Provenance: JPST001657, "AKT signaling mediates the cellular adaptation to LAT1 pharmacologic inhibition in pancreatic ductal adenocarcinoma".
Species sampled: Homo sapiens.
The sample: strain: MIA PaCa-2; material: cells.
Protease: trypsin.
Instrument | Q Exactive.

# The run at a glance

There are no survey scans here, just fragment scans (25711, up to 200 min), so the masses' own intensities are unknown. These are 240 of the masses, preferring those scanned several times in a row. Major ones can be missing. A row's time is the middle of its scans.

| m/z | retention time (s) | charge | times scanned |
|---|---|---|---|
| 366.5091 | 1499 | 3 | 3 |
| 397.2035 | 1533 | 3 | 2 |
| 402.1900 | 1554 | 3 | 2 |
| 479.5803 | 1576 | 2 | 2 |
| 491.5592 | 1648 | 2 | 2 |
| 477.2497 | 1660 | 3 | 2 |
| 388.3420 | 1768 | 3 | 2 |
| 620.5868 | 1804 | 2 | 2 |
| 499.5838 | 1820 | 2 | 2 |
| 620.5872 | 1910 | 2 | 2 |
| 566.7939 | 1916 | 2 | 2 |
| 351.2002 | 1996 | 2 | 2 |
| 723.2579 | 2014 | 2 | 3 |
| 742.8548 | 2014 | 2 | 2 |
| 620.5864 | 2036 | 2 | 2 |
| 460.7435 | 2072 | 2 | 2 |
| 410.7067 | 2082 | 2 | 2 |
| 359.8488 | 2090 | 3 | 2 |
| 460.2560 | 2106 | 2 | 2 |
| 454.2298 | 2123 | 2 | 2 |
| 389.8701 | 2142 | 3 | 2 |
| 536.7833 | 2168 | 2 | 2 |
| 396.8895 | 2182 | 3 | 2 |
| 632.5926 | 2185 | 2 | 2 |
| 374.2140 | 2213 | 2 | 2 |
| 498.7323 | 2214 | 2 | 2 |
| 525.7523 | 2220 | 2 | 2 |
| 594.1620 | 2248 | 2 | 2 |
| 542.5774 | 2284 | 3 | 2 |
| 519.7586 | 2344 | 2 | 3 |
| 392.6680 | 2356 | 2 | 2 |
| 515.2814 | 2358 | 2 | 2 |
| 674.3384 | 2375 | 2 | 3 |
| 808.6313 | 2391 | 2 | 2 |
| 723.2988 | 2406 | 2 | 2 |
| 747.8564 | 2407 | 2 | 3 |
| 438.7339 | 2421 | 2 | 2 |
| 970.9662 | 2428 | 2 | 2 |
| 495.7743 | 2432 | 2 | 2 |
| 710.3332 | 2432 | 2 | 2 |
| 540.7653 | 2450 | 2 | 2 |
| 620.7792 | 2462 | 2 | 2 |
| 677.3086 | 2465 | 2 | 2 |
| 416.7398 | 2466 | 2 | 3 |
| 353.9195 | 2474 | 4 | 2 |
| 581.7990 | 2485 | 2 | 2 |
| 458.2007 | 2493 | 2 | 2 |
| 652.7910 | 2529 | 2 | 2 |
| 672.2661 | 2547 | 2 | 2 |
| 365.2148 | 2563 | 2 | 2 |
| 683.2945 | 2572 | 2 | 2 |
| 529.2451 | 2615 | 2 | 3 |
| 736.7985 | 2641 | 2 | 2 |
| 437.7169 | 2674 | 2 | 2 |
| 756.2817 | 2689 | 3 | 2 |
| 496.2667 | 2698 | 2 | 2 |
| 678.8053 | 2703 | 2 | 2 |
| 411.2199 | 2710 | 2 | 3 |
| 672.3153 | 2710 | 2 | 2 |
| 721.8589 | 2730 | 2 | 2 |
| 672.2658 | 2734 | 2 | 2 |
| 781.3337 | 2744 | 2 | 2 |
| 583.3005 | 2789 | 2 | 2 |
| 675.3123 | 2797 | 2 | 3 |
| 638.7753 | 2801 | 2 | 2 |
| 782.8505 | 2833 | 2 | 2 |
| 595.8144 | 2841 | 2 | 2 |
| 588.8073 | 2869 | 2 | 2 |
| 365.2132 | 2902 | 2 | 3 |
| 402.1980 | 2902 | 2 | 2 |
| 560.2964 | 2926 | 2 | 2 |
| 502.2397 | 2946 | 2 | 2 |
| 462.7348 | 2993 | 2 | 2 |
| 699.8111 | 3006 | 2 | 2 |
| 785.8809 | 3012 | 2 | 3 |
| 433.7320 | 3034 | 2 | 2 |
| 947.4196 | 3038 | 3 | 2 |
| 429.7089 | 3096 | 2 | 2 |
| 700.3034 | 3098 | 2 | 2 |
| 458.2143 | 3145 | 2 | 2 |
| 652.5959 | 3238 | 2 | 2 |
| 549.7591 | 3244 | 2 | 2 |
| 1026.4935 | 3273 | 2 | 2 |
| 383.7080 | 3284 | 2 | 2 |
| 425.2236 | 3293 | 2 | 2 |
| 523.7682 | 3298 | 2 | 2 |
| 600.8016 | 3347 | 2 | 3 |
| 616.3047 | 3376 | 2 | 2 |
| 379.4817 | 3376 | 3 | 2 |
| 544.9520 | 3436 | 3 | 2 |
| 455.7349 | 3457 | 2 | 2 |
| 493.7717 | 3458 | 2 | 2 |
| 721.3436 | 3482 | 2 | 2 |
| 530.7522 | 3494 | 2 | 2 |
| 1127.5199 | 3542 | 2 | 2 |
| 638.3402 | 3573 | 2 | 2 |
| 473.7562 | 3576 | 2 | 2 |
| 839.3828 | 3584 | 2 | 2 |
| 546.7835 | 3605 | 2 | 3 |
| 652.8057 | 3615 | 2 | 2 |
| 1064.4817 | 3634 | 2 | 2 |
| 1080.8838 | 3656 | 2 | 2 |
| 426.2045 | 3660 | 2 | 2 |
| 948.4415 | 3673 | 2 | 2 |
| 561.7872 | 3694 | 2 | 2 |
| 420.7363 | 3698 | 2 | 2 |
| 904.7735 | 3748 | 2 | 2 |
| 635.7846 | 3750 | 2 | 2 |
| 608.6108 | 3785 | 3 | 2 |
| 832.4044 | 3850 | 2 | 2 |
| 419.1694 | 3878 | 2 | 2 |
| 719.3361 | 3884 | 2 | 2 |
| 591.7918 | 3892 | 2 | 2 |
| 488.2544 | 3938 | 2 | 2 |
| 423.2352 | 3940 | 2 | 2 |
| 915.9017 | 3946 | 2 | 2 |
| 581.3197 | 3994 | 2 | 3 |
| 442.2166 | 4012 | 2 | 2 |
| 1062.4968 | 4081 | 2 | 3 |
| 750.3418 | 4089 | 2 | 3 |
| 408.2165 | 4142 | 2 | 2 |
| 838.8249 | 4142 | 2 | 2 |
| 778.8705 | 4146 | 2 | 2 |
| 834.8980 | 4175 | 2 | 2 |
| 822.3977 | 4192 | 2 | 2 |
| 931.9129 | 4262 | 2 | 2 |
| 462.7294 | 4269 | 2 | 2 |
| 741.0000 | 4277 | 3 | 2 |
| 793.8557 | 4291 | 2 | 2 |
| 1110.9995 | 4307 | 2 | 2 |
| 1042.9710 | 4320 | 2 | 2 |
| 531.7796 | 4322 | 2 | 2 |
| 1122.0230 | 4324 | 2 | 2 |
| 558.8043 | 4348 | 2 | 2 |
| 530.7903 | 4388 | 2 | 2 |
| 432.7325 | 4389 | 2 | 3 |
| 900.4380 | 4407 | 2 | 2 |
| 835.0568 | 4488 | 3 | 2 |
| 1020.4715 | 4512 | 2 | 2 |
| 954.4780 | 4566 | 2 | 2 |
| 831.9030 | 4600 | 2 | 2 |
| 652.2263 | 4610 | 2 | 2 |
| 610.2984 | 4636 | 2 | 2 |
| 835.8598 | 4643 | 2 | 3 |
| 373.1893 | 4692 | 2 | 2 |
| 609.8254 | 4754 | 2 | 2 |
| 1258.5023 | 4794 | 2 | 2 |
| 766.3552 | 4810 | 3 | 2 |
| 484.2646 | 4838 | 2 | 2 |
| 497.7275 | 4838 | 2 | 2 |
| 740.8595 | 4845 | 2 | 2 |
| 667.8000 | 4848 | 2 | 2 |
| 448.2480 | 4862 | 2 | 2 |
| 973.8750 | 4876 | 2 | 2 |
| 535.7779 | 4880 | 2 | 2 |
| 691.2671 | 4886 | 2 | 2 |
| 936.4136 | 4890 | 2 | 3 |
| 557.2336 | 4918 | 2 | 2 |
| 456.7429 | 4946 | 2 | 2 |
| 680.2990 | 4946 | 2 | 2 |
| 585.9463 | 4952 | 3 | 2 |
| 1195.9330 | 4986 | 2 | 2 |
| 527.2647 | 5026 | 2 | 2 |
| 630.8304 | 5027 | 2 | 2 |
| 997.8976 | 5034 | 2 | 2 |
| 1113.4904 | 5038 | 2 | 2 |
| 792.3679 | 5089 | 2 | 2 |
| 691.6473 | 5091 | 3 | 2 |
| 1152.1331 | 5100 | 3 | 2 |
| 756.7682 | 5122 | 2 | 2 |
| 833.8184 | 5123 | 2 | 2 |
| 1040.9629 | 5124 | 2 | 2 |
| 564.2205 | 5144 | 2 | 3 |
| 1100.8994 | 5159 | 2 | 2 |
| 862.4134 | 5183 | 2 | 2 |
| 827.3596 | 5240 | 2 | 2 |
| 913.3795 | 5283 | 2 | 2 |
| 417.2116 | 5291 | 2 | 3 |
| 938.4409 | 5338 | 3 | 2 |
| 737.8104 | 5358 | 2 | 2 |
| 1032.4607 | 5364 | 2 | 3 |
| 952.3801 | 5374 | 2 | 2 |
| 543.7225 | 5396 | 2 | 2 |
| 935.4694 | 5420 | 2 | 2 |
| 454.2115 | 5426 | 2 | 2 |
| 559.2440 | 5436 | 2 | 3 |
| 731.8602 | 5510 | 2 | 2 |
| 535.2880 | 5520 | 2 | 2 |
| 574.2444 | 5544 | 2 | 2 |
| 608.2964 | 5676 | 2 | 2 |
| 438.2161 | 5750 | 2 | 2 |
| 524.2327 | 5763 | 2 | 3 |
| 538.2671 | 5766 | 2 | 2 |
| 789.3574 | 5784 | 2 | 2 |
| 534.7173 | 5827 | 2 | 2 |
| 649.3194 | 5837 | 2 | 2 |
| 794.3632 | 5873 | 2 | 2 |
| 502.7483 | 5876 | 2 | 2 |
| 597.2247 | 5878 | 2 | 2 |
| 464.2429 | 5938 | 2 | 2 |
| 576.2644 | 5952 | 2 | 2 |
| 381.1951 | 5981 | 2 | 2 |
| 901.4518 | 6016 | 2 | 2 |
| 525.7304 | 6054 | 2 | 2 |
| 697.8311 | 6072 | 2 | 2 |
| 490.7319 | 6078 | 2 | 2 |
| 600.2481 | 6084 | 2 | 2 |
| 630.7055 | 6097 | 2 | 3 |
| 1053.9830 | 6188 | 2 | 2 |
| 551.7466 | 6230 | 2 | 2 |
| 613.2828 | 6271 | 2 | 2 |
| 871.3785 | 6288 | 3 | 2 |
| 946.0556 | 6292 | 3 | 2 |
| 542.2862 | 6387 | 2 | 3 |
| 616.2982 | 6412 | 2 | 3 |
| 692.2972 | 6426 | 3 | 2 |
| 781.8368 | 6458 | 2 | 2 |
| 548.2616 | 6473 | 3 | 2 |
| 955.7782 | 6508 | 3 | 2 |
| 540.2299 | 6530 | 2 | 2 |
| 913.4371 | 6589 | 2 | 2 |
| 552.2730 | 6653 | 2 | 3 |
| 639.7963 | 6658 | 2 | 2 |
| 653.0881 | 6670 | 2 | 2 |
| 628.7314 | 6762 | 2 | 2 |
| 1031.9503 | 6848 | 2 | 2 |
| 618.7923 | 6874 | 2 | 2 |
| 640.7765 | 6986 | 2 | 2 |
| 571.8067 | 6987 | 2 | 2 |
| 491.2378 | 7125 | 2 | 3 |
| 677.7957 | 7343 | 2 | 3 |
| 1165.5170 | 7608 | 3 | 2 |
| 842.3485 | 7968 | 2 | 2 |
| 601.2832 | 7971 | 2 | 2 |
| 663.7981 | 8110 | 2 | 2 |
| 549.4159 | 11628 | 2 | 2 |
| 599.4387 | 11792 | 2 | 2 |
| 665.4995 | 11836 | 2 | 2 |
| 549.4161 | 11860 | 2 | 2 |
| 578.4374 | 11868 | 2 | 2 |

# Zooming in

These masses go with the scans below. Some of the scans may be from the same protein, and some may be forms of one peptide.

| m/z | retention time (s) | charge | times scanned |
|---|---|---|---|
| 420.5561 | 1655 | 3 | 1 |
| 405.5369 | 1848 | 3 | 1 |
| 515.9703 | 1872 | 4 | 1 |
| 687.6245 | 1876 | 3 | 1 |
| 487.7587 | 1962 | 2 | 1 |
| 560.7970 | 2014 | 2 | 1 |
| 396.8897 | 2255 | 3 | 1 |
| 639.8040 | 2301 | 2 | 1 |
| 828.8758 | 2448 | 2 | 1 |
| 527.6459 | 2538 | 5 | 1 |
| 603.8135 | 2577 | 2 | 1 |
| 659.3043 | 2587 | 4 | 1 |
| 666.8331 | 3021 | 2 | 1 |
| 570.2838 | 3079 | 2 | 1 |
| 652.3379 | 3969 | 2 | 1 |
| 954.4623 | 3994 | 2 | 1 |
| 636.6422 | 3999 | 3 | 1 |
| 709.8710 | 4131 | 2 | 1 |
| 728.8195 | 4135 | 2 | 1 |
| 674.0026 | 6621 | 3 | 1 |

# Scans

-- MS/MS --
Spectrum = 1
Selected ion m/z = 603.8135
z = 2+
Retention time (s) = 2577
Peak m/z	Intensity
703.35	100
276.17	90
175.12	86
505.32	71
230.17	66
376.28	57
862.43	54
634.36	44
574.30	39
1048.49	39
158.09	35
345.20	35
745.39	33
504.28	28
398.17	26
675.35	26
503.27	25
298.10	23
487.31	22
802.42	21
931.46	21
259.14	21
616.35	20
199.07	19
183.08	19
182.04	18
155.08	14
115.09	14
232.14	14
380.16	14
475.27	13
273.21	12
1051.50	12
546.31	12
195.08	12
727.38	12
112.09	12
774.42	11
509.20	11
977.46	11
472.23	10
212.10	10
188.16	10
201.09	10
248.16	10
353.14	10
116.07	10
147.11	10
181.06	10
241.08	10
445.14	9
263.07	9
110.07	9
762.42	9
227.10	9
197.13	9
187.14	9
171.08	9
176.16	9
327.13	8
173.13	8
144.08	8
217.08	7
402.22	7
Matches: {"[TMT6plex]-DGTAEVETR": "firm"}
Protein: Transcription factor IIIB 50 kDa subunit (BRF2, Q9HAW0)
Fragment ions: y1 = 175.12 | y2 = 276.17 | y4 = 504.28 | y8 = 862.43 | b1 = 345.20 | b2 = 402.22 | b3 = 503.27 | b4 = 574.30 | b5 = 703.35 | b6 = 802.42 | b7 = 931.46 | y1-NH3 = 158.09 | y2-NH3 = 259.14 | a3 = 475.27 | a4 = 546.31 | a5 = 675.35 | a6 = 774.42 | internal AE-H2O = 183.08 | internal AE = 201.09 | R-NH3 immonium = 112.09 | whole tag = 230.17

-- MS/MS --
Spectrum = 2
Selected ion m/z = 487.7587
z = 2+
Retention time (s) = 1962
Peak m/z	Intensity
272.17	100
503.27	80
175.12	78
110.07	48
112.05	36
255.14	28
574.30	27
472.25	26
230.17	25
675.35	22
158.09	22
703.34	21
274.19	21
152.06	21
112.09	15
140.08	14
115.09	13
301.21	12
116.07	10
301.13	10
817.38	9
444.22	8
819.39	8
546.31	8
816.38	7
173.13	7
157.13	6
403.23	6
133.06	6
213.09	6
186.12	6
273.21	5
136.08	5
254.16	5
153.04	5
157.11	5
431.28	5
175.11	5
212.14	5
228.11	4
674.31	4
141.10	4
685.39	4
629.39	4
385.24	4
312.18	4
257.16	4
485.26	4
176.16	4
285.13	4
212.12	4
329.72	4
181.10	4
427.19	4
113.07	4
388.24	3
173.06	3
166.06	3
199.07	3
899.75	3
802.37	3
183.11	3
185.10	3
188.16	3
Matches: {"[TMT6plex]-ASDAEPR": "firm"}
Protein: TraB domain-containing protein (TRABD, Q9H4I3)
Fragment ions: y1 = 175.12 | y2 = 272.17 | y4 = 472.25 | y6 = 674.31 | b1 = 301.21 | b2 = 388.24 | b3 = 503.27 | b4 = 574.30 | b5 = 703.34 | y1-H2O = 157.11 | y1-NH3 = 158.09 | y2-H2O = 254.16 | y2-NH3 = 255.14 | y4-NH3 2+ = 228.11 | y5-H2O 2+ = 285.13 | b3-H2O = 485.26 | a1 = 273.21 | a4 = 546.31 | a5 = 675.35 | R-NH3 immonium = 112.09 | whole tag = 230.17

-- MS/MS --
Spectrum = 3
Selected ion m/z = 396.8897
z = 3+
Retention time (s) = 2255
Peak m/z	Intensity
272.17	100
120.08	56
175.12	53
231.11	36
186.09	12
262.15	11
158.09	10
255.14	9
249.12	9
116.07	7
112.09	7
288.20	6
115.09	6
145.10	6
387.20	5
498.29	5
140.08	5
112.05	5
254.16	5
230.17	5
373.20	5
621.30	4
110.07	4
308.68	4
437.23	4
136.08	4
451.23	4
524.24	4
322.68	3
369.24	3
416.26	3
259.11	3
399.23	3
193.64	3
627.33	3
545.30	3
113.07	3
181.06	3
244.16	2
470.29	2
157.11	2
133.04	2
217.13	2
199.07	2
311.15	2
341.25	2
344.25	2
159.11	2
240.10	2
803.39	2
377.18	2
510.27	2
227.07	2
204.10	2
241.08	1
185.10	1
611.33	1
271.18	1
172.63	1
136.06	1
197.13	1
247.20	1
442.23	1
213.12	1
Matches: {"[TMT6plex]-REEEQLR": "good"}
Protein: Pleckstrin homology-like domain family B member 3 (PHLDB3, Q6NSJ2) (or a close relative)
Fragment ions: y1 = 175.12 | y2 = 288.20 | y3 = 416.26 | y4 = 545.30 | y6 = 803.39 | b1 2+ = 193.64 | b3 2+ = 322.68 | b4 2+ = 387.20 | b5 2+ = 451.23 | y1-H2O = 157.11 | y1-NH3 = 158.09 | y2-NH3 = 271.18 | y3-NH3 = 399.23 | b2-NH3 = 498.29 | b3-NH3 = 627.33 | b5-H2O 2+ = 442.23 | R-NH3 immonium = 112.09 | whole tag = 230.17

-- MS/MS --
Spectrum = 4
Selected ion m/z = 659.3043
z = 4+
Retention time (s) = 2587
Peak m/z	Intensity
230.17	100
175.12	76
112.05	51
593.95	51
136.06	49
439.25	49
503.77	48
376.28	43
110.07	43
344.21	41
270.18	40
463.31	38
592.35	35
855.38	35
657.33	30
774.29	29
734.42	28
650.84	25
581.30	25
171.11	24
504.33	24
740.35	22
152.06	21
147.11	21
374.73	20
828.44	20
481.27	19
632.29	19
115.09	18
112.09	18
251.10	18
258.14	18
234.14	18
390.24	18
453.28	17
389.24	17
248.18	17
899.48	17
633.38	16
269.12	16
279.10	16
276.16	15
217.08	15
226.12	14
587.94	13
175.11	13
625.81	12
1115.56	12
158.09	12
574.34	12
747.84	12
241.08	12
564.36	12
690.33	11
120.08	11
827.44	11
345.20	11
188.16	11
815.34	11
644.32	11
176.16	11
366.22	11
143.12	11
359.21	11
Matches: {"[TMT6plex]-NHSGN[Deamidated]DERDEEDEERESK[TMT6plex]": "good"}
Protein: PHD finger protein 6 (PHF6, Q8IWS0)
Fragment ions: y1 = 376.28 | y2 = 463.31 | y3 = 592.35 | y4 2+ = 374.73 | y5 2+ = 439.25 | y6 2+ = 503.77 | y8 2+ = 625.81 | y9 2+ = 690.33 | y10 2+ = 747.84 | y12 3+ = 593.95 | y13 3+ = 632.29 | b1 = 344.21 | b2 = 481.27 | b5 = 740.35 | b6 = 855.38 | y3-H2O = 574.34 | y4-NH3 2+ = 366.22 | a2 = 453.28 | H immonium = 110.07 | R-NH3 immonium = 112.09 | whole tag = 230.17

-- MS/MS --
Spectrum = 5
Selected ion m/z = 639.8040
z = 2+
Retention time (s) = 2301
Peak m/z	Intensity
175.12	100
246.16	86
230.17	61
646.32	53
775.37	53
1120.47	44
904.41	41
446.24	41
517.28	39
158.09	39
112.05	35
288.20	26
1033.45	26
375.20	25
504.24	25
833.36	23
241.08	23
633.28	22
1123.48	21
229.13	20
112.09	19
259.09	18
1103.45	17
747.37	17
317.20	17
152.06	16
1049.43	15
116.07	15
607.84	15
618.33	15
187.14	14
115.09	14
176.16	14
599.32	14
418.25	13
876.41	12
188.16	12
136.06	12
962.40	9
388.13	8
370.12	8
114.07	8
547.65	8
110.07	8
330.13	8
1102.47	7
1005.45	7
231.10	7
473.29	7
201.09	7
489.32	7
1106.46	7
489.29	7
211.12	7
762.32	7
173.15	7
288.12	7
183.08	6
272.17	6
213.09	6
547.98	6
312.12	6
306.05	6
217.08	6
Matches: {"[TMT6plex]-SEAEEEEAR": "firm"}
Protein: E3 ubiquitin-protein ligase RNF26 (RNF26, Q9BY78)
Fragment ions: y1 = 175.12 | y2 = 246.16 | y3 = 375.20 | y4 = 504.24 | y5 = 633.28 | y6 = 762.32 | y7 = 833.36 | y8 = 962.40 | b1 = 317.20 | b2 = 446.24 | b3 = 517.28 | b4 = 646.32 | b5 = 775.37 | b6 = 904.41 | b7 = 1033.45 | y1-NH3 = 158.09 | y2-NH3 = 229.13 | a2 = 418.25 | a3 = 489.29 | a4 = 618.33 | a5 = 747.37 | a6 = 876.41 | a7 = 1005.45 | internal EA-H2O = 183.08 | internal EA = 201.09 | internal EE-CO = 231.10 | internal EE-H2O = 241.08 | internal EE = 259.09 | internal EAE-H2O = 312.12 | internal EAE = 330.13 | internal EEE-H2O = 370.12 | internal EEE = 388.13 | R-NH3 immonium = 112.09 | whole tag = 230.17

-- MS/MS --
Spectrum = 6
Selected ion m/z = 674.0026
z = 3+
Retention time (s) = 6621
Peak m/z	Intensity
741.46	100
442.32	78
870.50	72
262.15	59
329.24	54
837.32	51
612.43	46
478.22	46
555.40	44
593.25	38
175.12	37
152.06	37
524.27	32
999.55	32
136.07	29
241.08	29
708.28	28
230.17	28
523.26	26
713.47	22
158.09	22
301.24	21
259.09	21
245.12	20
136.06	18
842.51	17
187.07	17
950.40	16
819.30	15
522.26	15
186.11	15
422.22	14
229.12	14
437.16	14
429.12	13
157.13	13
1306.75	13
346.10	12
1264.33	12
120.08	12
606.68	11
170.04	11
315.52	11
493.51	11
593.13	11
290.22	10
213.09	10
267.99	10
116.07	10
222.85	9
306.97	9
Matches: {"[TMT6plex]-VLLGEEEALEDDSESR": "firm"}
Protein: Huntingtin (HTT, P42858)
Fragment ions: y1 = 175.12 | y2 = 262.15 | y4 = 478.22 | y5 = 593.25 | y6 = 708.28 | y7 = 837.32 | y8 = 950.40 | b1 = 329.24 | b2 = 442.32 | b3 = 555.40 | b4 = 612.43 | b5 = 741.46 | b6 = 870.50 | b7 = 999.55 | y1-NH3 = 158.09 | y2-NH3 = 245.12 | y7-H2O = 819.30 | a1 = 301.24 | a5 = 713.47 | a6 = 842.51 | internal GE = 187.07 | internal EE-H2O = 241.08 | internal EE = 259.09 | whole tag = 230.17

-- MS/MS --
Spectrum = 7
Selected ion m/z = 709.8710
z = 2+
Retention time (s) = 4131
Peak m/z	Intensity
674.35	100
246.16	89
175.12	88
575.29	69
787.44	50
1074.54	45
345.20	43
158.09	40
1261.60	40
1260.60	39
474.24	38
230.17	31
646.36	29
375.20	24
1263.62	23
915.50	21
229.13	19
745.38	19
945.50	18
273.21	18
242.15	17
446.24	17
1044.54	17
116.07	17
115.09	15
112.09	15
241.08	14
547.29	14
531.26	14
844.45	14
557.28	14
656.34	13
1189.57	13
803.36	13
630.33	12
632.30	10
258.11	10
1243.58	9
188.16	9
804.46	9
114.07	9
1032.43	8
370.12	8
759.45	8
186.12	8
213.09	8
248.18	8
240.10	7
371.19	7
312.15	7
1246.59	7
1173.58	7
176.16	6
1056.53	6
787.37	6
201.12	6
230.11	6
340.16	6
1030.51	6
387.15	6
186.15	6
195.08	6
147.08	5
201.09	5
Matches: {"[TMT6plex]-DETVLQEEAR": "firm"}
Protein: NEDD4-binding protein 1 (N4BP1, O75113)
Fragment ions: y1 = 175.12 | y2 = 246.16 | y3 = 375.20 | y5 = 632.30 | y6 = 745.38 | y7 = 844.45 | y8 = 945.50 | y9 = 1074.54 | b1 = 345.20 | b2 = 474.24 | b3 = 575.29 | b4 = 674.35 | b5 = 787.44 | b6 = 915.50 | b7 = 1044.54 | b8 = 1173.58 | y1-NH3 = 158.09 | y2-NH3 = 229.13 | y9-H2O = 1056.53 | b3-H2O = 557.28 | b4-H2O = 656.34 | a2 = 446.24 | a3 = 547.29 | a4 = 646.36 | a5 = 759.45 | internal EA = 201.09 | internal TV = 201.12 | internal QE-CO = 230.11 | internal QE-H2O = 240.10 | internal LQ = 242.15 | internal QE = 258.11 | internal LQE = 371.19 | internal QEE = 387.15 | R-NH3 immonium = 112.09 | whole tag = 230.17

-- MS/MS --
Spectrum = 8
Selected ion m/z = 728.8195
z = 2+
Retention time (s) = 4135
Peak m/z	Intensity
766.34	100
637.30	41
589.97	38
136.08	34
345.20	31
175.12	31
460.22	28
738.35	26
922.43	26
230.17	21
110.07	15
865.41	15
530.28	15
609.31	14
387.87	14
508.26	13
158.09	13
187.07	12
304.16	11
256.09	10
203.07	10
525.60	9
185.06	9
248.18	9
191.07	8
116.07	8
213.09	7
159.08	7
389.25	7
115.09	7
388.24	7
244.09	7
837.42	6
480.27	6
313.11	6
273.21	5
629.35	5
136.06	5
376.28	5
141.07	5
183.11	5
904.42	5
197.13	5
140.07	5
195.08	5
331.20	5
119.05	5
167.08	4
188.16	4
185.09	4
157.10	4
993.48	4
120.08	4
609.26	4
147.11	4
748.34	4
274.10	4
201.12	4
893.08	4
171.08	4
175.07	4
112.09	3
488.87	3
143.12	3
Matches: unidentified

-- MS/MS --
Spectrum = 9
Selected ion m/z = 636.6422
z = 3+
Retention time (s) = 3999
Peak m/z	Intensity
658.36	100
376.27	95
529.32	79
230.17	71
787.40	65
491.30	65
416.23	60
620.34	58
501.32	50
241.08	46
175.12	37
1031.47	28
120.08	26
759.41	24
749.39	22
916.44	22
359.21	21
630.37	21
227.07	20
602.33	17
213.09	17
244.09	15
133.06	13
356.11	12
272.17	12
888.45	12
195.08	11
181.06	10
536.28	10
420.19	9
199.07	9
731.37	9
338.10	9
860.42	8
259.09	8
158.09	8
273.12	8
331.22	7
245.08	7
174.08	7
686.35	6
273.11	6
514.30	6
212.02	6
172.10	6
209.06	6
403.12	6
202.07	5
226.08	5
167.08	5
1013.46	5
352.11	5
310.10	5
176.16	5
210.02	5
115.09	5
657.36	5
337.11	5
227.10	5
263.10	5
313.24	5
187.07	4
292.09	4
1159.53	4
Matches: {"[TMT6plex]-EGIEEEDQEEDK[TMT6plex]": "firm"}
Protein: Ribosomal biogenesis protein LAS1L (LAS1L, Q9Y4W2)
Fragment ions: y1 = 376.27 | y2 = 491.30 | y3 = 620.34 | y4 = 749.39 | b1 = 359.21 | b2 = 416.23 | b3 = 529.32 | b4 = 658.36 | b5 = 787.40 | b6 = 916.44 | b7 = 1031.47 | b8 = 1159.53 | y3-H2O = 602.33 | y4-H2O = 731.37 | y5-NH3 = 860.42 | b7-H2O = 1013.46 | a1 = 331.22 | a3 = 501.32 | a4 = 630.37 | a5 = 759.41 | a6 = 888.45 | internal ED-H2O = 227.07 | internal EE-H2O = 241.08 | internal DQ = 244.09 | internal ED = 245.08 | internal EE = 259.09 | whole tag = 230.17

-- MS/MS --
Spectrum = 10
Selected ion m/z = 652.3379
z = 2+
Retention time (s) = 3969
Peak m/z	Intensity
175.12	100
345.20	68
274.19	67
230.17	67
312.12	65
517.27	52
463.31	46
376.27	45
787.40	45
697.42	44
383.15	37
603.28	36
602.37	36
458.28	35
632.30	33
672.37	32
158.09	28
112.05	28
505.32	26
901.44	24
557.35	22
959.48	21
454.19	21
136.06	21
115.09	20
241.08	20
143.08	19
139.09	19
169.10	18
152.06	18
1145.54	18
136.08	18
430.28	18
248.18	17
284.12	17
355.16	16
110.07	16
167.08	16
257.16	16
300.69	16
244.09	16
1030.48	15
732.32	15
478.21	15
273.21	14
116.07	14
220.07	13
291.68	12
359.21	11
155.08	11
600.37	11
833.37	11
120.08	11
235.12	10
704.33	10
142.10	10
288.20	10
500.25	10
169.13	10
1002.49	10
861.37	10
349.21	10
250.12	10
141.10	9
Matches: {"[TMT6plex]-DIVDDNEVR": "firm"}
Protein: AT-rich interactive domain-containing protein 2 (ARID2, Q68CP9)
Fragment ions: y1 = 175.12 | y2 = 274.19 | y4 = 517.27 | y5 = 632.30 | y8 = 959.48 | b1 = 345.20 | b2 = 458.28 | b3 = 557.35 | b4 = 672.37 | b5 = 787.40 | b6 = 901.44 | b7 = 1030.48 | y1-NH3 = 158.09 | y2-NH3 = 257.16 | y4-NH3 = 500.25 | a2 = 430.28 | a7 = 1002.49 | whole tag = 230.17

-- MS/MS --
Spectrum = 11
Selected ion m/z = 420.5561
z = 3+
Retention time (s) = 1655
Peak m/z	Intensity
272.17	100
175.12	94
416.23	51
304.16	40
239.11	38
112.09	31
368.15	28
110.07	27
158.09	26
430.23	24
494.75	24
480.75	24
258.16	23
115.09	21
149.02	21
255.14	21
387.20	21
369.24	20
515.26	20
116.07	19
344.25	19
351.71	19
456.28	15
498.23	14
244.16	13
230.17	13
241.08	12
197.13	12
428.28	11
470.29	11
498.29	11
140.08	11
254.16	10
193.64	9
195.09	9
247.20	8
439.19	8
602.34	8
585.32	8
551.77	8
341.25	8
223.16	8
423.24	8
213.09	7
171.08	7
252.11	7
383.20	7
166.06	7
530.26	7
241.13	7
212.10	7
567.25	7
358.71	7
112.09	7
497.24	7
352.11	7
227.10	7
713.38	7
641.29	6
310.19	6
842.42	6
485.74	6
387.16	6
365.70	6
Matches: {"[TMT6plex]-RESQEEPR": "firm"}
Protein: Epidermal growth factor receptor kinase substrate 8-like protein 2 (EPS8L2, Q9H6S3)
Fragment ions: y1 = 175.12 | y2 = 272.17 | y4 = 530.26 | b1 2+ = 193.64 | b3 = 602.34 | b4 2+ = 365.70 | b5 2+ = 430.23 | b6 2+ = 494.75 | y1-NH3 = 158.09 | y2-H2O = 254.16 | y2-NH3 = 255.14 | y3-H2O = 383.20 | y5-NH3 = 641.29 | b2-NH3 = 498.29 | b3-NH3 = 585.32 | b4-NH3 = 713.38 | b5-NH3 = 842.42 | b6-H2O 2+ = 485.74 | R-NH3 immonium = 112.09 | whole tag = 230.17

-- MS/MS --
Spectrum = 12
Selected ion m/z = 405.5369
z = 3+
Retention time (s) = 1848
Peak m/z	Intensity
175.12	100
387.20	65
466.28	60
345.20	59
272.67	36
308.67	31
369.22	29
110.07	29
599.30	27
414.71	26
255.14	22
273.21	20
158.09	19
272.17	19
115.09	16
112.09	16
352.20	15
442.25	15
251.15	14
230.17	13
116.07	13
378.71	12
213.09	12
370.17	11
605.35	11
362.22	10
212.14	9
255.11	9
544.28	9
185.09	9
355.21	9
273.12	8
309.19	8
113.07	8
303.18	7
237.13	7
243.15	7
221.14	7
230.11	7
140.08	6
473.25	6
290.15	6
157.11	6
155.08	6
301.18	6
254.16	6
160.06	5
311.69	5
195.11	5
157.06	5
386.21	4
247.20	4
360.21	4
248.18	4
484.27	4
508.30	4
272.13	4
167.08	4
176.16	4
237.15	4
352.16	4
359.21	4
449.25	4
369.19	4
Matches: {"[TMT6plex]-DRDPDPDR": "firm"}
Protein: Alkyldihydroxyacetonephosphate synthase, peroxisomal (AGPS, O00116)
Fragment ions: y1 = 175.12 | y2 = 290.15 | y3 = 387.20 | b1 = 345.20 | b2 2+ = 251.15 | b3 2+ = 308.67 | b5 2+ = 414.71 | y1-H2O = 157.11 | y1-NH3 = 158.09 | y2-H2O = 272.13 | y2-NH3 = 273.12 | y3-H2O = 369.19 | y3-NH3 = 370.17 | b2-NH3 = 484.27 | b3-NH3 = 599.30 | internal DP-CO = 185.09 | internal DP = 213.09 | R-NH3 immonium = 112.09 | whole tag = 230.17

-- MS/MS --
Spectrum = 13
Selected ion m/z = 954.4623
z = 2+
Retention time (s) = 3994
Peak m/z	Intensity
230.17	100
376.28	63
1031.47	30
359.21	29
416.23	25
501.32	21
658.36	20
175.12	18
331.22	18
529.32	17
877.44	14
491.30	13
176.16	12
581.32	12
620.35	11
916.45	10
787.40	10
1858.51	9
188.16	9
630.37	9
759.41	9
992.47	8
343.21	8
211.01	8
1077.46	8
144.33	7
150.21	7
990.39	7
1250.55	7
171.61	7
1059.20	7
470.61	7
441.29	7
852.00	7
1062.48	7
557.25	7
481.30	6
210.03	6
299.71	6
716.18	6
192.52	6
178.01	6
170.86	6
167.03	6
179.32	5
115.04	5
The same neutral mass as scan 9, at another charge and at about the same time. Shared peaks include scan 9's b3, b4, b5, b6, b7, y1, y2 and y3.
Matches: {"[TMT6plex]-EGIEEEDQEEDK[TMT6plex]": "firm"}
Protein: Ribosomal biogenesis protein LAS1L (LAS1L, Q9Y4W2)
Fragment ions: y1 = 376.28 | y2 = 491.30 | y3 = 620.35 | y5 = 877.44 | y6 = 992.47 | y8 = 1250.55 | b1 = 359.21 | b2 = 416.23 | b3 = 529.32 | b4 = 658.36 | b5 = 787.40 | b6 = 916.45 | b7 = 1031.47 | a1 = 331.22 | a3 = 501.32 | a4 = 630.37 | a5 = 759.41 | whole tag = 230.17

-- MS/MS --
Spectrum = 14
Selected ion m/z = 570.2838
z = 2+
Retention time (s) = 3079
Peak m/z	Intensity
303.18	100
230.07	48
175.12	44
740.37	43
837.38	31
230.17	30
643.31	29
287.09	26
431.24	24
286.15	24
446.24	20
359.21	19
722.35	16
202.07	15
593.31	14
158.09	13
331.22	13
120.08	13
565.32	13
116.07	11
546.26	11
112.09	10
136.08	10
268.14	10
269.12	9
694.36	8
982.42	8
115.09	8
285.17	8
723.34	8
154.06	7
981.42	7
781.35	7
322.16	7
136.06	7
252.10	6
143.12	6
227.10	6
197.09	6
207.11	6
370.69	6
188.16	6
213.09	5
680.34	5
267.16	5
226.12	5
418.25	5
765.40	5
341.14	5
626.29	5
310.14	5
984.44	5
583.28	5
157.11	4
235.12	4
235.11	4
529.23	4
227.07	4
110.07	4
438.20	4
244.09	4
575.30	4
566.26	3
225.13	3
Matches: {"[TMT6plex]-ESFEDQR": "good"}
Protein: CWF19-like protein 2 (CWF19L2, Q2TBE0)
Fragment ions: y1 = 175.12 | y2 = 303.18 | y6 = 781.35 | b1 = 359.21 | b2 = 446.24 | b3 = 593.31 | b4 = 722.35 | b5 = 837.38 | y1-H2O = 157.11 | y1-NH3 = 158.09 | y2-H2O = 285.17 | y2-NH3 = 286.15 | y4-H2O = 529.23 | b3-H2O = 575.30 | a1 = 331.22 | a2 = 418.25 | a3 = 565.32 | a4 = 694.36 | internal SF-CO = 207.11 | internal SF = 235.11 | internal DQ = 244.09 | R-NH3 immonium = 112.09 | F immonium = 120.08 | whole tag = 230.17

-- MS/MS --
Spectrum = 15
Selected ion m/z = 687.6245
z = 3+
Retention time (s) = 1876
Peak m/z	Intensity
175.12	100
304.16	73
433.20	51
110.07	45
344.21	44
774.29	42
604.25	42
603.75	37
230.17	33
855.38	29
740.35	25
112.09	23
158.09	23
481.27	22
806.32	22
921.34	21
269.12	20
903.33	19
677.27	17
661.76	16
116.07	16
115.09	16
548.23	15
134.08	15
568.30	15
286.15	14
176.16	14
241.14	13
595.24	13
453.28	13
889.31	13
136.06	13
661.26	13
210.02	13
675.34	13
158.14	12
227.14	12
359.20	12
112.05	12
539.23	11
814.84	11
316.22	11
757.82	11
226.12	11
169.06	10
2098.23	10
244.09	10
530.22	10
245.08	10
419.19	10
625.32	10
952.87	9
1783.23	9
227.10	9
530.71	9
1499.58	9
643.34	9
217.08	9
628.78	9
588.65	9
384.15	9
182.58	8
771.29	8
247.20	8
Against scan 4, this peptide measures about 573.34 Da lighter. The peaks in common include that scan's b1, b2, b5 and b6.
Matches: {"[TMT6plex]-NHSGN[Deamidated]DERDEEDEER": "firm"}
Protein: PHD finger protein 6 (PHF6, Q8IWS0)
Fragment ions: y1 = 175.12 | y2 = 304.16 | y3 = 433.20 | y4 = 548.23 | y5 = 677.27 | y6 = 806.32 | y7 = 921.34 | y8 2+ = 539.23 | y9 2+ = 603.75 | y10 2+ = 661.26 | b1 = 344.21 | b2 = 481.27 | b2 2+ = 241.14 | b3 = 568.30 | b4 = 625.32 | b5 = 740.35 | b6 = 855.38 | b12 2+ = 814.84 | y1-NH3 = 158.09 | y2-H2O = 286.15 | y4-H2O = 530.22 | y7-H2O = 903.33 | y8-NH3 2+ = 530.71 | b6-H2O 2+ = 419.19 | a1 = 316.22 | a2 = 453.28 | internal DE-CO = 217.08 | internal DE = 245.08 | H immonium = 110.07 | R-NH3 immonium = 112.09 | whole tag = 230.17 | y9 2+ 13C = 604.25 | y10 2+ 13C = 661.76

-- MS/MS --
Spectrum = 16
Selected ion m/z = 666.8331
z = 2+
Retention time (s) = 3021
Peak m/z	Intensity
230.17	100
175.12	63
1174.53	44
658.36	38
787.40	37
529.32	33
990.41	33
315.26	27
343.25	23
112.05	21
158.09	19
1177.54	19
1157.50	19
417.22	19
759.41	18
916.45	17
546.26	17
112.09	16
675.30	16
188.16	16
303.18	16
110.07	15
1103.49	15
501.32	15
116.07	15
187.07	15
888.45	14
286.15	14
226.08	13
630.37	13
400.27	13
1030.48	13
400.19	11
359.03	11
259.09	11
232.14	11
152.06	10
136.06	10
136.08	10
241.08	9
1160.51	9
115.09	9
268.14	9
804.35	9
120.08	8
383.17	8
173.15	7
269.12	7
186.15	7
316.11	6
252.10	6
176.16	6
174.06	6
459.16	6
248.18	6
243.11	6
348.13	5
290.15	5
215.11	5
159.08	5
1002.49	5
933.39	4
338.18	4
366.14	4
Matches: {"[TMT6plex]-LGEEEENQR": "firm"}
Protein: CWF19-like protein 2 (CWF19L2, Q2TBE0)
Fragment ions: y1 = 175.12 | y2 = 303.18 | y3 = 417.22 | y4 = 546.26 | y5 = 675.30 | y6 = 804.35 | y7 = 933.39 | y8 = 990.41 | b1 = 343.25 | b2 = 400.27 | b3 = 529.32 | b4 = 658.36 | b5 = 787.40 | b6 = 916.45 | b7 = 1030.48 | y1-NH3 = 158.09 | y2-NH3 = 286.15 | y3-NH3 = 400.19 | a1 = 315.26 | a3 = 501.32 | a4 = 630.37 | a5 = 759.41 | a6 = 888.45 | a7 = 1002.49 | internal GE-CO = 159.08 | internal GE = 187.07 | internal NQ-CO = 215.11 | internal EE-H2O = 241.08 | internal NQ = 243.11 | internal EE = 259.09 | internal GEE = 316.11 | R-NH3 immonium = 112.09 | whole tag = 230.17

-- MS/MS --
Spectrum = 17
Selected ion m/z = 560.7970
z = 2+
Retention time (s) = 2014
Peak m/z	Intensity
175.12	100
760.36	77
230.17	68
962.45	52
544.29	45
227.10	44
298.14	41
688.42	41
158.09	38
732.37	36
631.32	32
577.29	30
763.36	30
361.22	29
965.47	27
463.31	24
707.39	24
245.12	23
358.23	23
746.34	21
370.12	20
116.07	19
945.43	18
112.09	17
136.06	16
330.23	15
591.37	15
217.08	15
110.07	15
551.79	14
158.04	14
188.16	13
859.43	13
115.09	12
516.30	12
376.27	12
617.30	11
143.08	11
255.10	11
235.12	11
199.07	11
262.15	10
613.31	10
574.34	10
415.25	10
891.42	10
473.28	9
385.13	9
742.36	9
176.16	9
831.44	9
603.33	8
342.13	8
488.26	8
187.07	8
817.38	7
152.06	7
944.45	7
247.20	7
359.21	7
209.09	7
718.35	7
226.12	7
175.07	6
Matches: {"[TMT6plex]-QGESEVSR": "good"}
Protein: Cytoskeleton-associated protein 4 (CKAP4, Q07065)
Fragment ions: y1 = 175.12 | y2 = 262.15 | y3 = 361.22 | y5 = 577.29 | y7 = 763.36 | b1 = 358.23 | b2 = 415.25 | b3 = 544.29 | b4 = 631.32 | b5 = 760.36 | b6 = 859.43 | y1-NH3 = 158.09 | y2-NH3 = 245.12 | y7-NH3 = 746.34 | b4-H2O = 613.31 | b5-H2O = 742.36 | a1 = 330.23 | a3 = 516.30 | a4 = 603.33 | a5 = 732.37 | a6 = 831.44 | precursor-H2O 2+ = 551.79 | internal GE = 187.07 | internal ES-H2O = 199.07 | internal ES = 217.08 | R-NH3 immonium = 112.09 | whole tag = 230.17

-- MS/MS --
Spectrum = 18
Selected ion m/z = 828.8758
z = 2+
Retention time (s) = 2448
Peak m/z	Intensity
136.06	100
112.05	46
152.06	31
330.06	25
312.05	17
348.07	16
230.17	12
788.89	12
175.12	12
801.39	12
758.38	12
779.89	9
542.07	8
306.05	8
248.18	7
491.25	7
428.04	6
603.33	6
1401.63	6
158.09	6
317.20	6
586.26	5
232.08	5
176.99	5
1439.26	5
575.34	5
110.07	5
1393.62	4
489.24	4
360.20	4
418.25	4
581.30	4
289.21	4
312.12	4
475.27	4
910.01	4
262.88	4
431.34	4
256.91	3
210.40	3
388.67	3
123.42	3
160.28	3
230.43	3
Matches: {"[TMT6plex]-STGQES[Phospho]PTAENAR": "firm"}
Protein: Ribosomal biogenesis protein LAS1L (LAS1L, Q9Y4W2)
Fragment ions: y1 = 175.12 | y3 = 360.20 | y4 = 489.24 | y7 = 758.38 | b1 = 317.20 | b2 = 418.25 | b3 = 475.27 | b4 = 603.33 | y1-NH3 = 158.09 | b6-H3PO4 = 801.39 | a1 = 289.21 | a4 = 575.34 | precursor-H3PO4 2+ = 779.89 | whole tag = 230.17

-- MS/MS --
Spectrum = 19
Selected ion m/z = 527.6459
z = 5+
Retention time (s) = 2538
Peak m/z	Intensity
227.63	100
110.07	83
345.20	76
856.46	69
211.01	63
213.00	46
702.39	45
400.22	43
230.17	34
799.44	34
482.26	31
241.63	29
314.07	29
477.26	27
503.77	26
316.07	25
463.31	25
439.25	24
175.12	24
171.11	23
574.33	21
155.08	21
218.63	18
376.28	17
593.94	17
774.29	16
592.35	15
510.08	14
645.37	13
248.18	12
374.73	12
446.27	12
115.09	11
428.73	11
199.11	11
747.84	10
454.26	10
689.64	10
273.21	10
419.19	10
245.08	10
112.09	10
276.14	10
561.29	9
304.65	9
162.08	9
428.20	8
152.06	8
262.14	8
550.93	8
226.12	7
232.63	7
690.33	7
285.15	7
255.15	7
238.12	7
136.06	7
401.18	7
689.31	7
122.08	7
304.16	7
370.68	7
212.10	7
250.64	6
The same neutral mass as scan 4, at another charge. A modification may sit on another residue here, which would move the fragments between the two sites. Recurring here: scan 4's y2, y3, y4 2+, y5 2+, y6 2+, y9 2+, y10 2+ and y12 3+.
Matches: {"[TMT6plex]-N[Deamidated]HSGNDERDEEDEERESK[TMT6plex]": "firm"}
Protein: PHD finger protein 6 (PHF6, Q8IWS0)
Fragment ions: y1 = 376.28 | y2 = 463.31 | y3 = 592.35 | y4 2+ = 374.73 | y5 2+ = 439.25 | y6 2+ = 503.77 | y7 2+ = 561.29 | y9 2+ = 690.33 | y10 2+ = 747.84 | y11 3+ = 550.93 | y12 3+ = 593.94 | y15 3+ = 689.31 | b1 = 345.20 | b2 = 482.26 | b2 2+ = 241.63 | b3 2+ = 285.15 | b5 2+ = 370.68 | b6 2+ = 428.20 | b9 3+ = 419.19 | b2-H2O 2+ = 232.63 | b3-H2O 2+ = 276.14 | b4-H2O 2+ = 304.65 | a2 = 454.26 | internal DER = 401.18 | H immonium = 110.07 | R-NH3 immonium = 112.09 | whole tag = 230.17 | y15 3+ 13C = 689.64

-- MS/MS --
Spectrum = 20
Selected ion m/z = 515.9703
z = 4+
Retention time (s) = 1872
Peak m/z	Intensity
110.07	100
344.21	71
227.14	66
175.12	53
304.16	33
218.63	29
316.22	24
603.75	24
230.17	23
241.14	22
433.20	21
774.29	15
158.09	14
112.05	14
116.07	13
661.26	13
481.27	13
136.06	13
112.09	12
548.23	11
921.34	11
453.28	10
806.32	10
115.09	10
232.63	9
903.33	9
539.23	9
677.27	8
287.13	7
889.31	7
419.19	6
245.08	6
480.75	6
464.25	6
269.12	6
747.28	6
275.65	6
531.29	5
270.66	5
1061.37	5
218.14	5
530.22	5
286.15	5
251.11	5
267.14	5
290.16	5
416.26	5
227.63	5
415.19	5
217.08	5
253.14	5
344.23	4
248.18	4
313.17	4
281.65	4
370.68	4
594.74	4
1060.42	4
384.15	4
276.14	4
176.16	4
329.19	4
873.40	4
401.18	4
Same neutral mass as scan 15, at another charge and at about the same time. Recurring here: that scan's y3, y4, y5, y6, y7, y8 2+, y9 2+ and y10 2+.
Matches: {"[TMT6plex]-NHSGN[Deamidated]DERDEEDEER": "firm"}
Protein: PHD finger protein 6 (PHF6, Q8IWS0)
Fragment ions: y1 = 175.12 | y2 = 304.16 | y3 = 433.20 | y4 = 548.23 | y5 = 677.27 | y6 = 806.32 | y7 = 921.34 | y8 2+ = 539.23 | y9 2+ = 603.75 | y10 2+ = 661.26 | y12 2+ = 747.28 | b1 = 344.21 | b2 = 481.27 | b2 2+ = 241.14 | b4 2+ = 313.17 | b5 2+ = 370.68 | b9 3+ = 419.19 | y1-NH3 = 158.09 | y2-H2O = 286.15 | y2-NH3 = 287.13 | y3-H2O = 415.19 | y4-H2O = 530.22 | y7-H2O = 903.33 | y8-NH3 = 1060.42 | y9-H2O 2+ = 594.74 | b2-NH3 = 464.25 | b2-NH3 2+ = 232.63 | b3-H2O 2+ = 275.65 | b3-NH3 2+ = 276.14 | a1 = 316.22 | a2 = 453.28 | internal DE-CO = 217.08 | internal DE = 245.08 | internal DER = 401.18 | H immonium = 110.07 | R-NH3 immonium = 112.09 | whole tag = 230.17

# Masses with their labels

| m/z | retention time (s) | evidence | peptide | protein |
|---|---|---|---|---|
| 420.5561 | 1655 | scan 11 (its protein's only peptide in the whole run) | [TMT6plex]-RESQEEPR | EPS8L2 (rests on one peptide) |
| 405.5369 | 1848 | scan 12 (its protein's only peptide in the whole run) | [TMT6plex]-DRDPDPDR | AGPS (rests on one peptide) |
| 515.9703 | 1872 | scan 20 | [TMT6plex]-NHSGN[Deamidated]DERDEEDEER | PHF6 |
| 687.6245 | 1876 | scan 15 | [TMT6plex]-NHSGN[Deamidated]DERDEEDEER | PHF6 |
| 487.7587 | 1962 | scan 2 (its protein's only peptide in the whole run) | [TMT6plex]-ASDAEPR | TRABD (rests on one peptide) |
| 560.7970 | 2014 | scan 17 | [TMT6plex]-QGESEVSR | CKAP4 |
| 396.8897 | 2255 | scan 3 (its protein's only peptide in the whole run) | [TMT6plex]-REEEQLR | PHLDB3 (or a close relative) (rests on one peptide) |
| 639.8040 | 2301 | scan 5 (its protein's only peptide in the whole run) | [TMT6plex]-SEAEEEEAR | RNF26 (rests on one peptide) |
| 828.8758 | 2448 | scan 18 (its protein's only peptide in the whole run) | [TMT6plex]-STGQES[Phospho]PTAENAR | LAS1L (rests on one peptide) |
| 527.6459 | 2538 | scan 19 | [TMT6plex]-N[Deamidated]HSGNDERDEEDEERESK[TMT6plex] | PHF6 |
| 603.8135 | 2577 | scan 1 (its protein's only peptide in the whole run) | [TMT6plex]-DGTAEVETR | BRF2 (rests on one peptide) |
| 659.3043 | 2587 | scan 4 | [TMT6plex]-NHSGN[Deamidated]DERDEEDEERESK[TMT6plex] | PHF6 |
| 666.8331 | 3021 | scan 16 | [TMT6plex]-LGEEEENQR | CWF19L2 |
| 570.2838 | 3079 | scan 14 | [TMT6plex]-ESFEDQR | CWF19L2 |
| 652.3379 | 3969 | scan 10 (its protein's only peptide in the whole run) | [TMT6plex]-DIVDDNEVR | ARID2 (rests on one peptide) |
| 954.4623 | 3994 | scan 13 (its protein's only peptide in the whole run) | [TMT6plex]-EGIEEEDQEEDK[TMT6plex] | LAS1L (rests on one peptide) |
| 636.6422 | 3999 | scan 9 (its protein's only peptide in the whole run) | [TMT6plex]-EGIEEEDQEEDK[TMT6plex] | LAS1L (rests on one peptide) |
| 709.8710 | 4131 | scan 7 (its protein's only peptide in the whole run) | [TMT6plex]-DETVLQEEAR | N4BP1 (rests on one peptide) |
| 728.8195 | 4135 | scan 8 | unassigned | - |
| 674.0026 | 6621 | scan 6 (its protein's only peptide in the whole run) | [TMT6plex]-VLLGEEEALEDDSESR | HTT (rests on one peptide) |

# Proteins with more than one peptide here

- Scans 4, 15, 19 and 20: 2 peptides of PHD finger protein 6 (PHF6, Q8IWS0). These scans cover residues 328-345 of its 365 residues.
- Scans 9, 13 and 18: 2 peptides of Ribosomal biogenesis protein LAS1L (LAS1L, Q9Y4W2). These scans cover residues 204-215 and 612-624 of its 734 residues.
- Scans 14 and 16: 2 peptides of CWF19-like protein 2 (CWF19L2, Q2TBE0). These scans cover residues 650-658 and 867-873 of its 894 residues.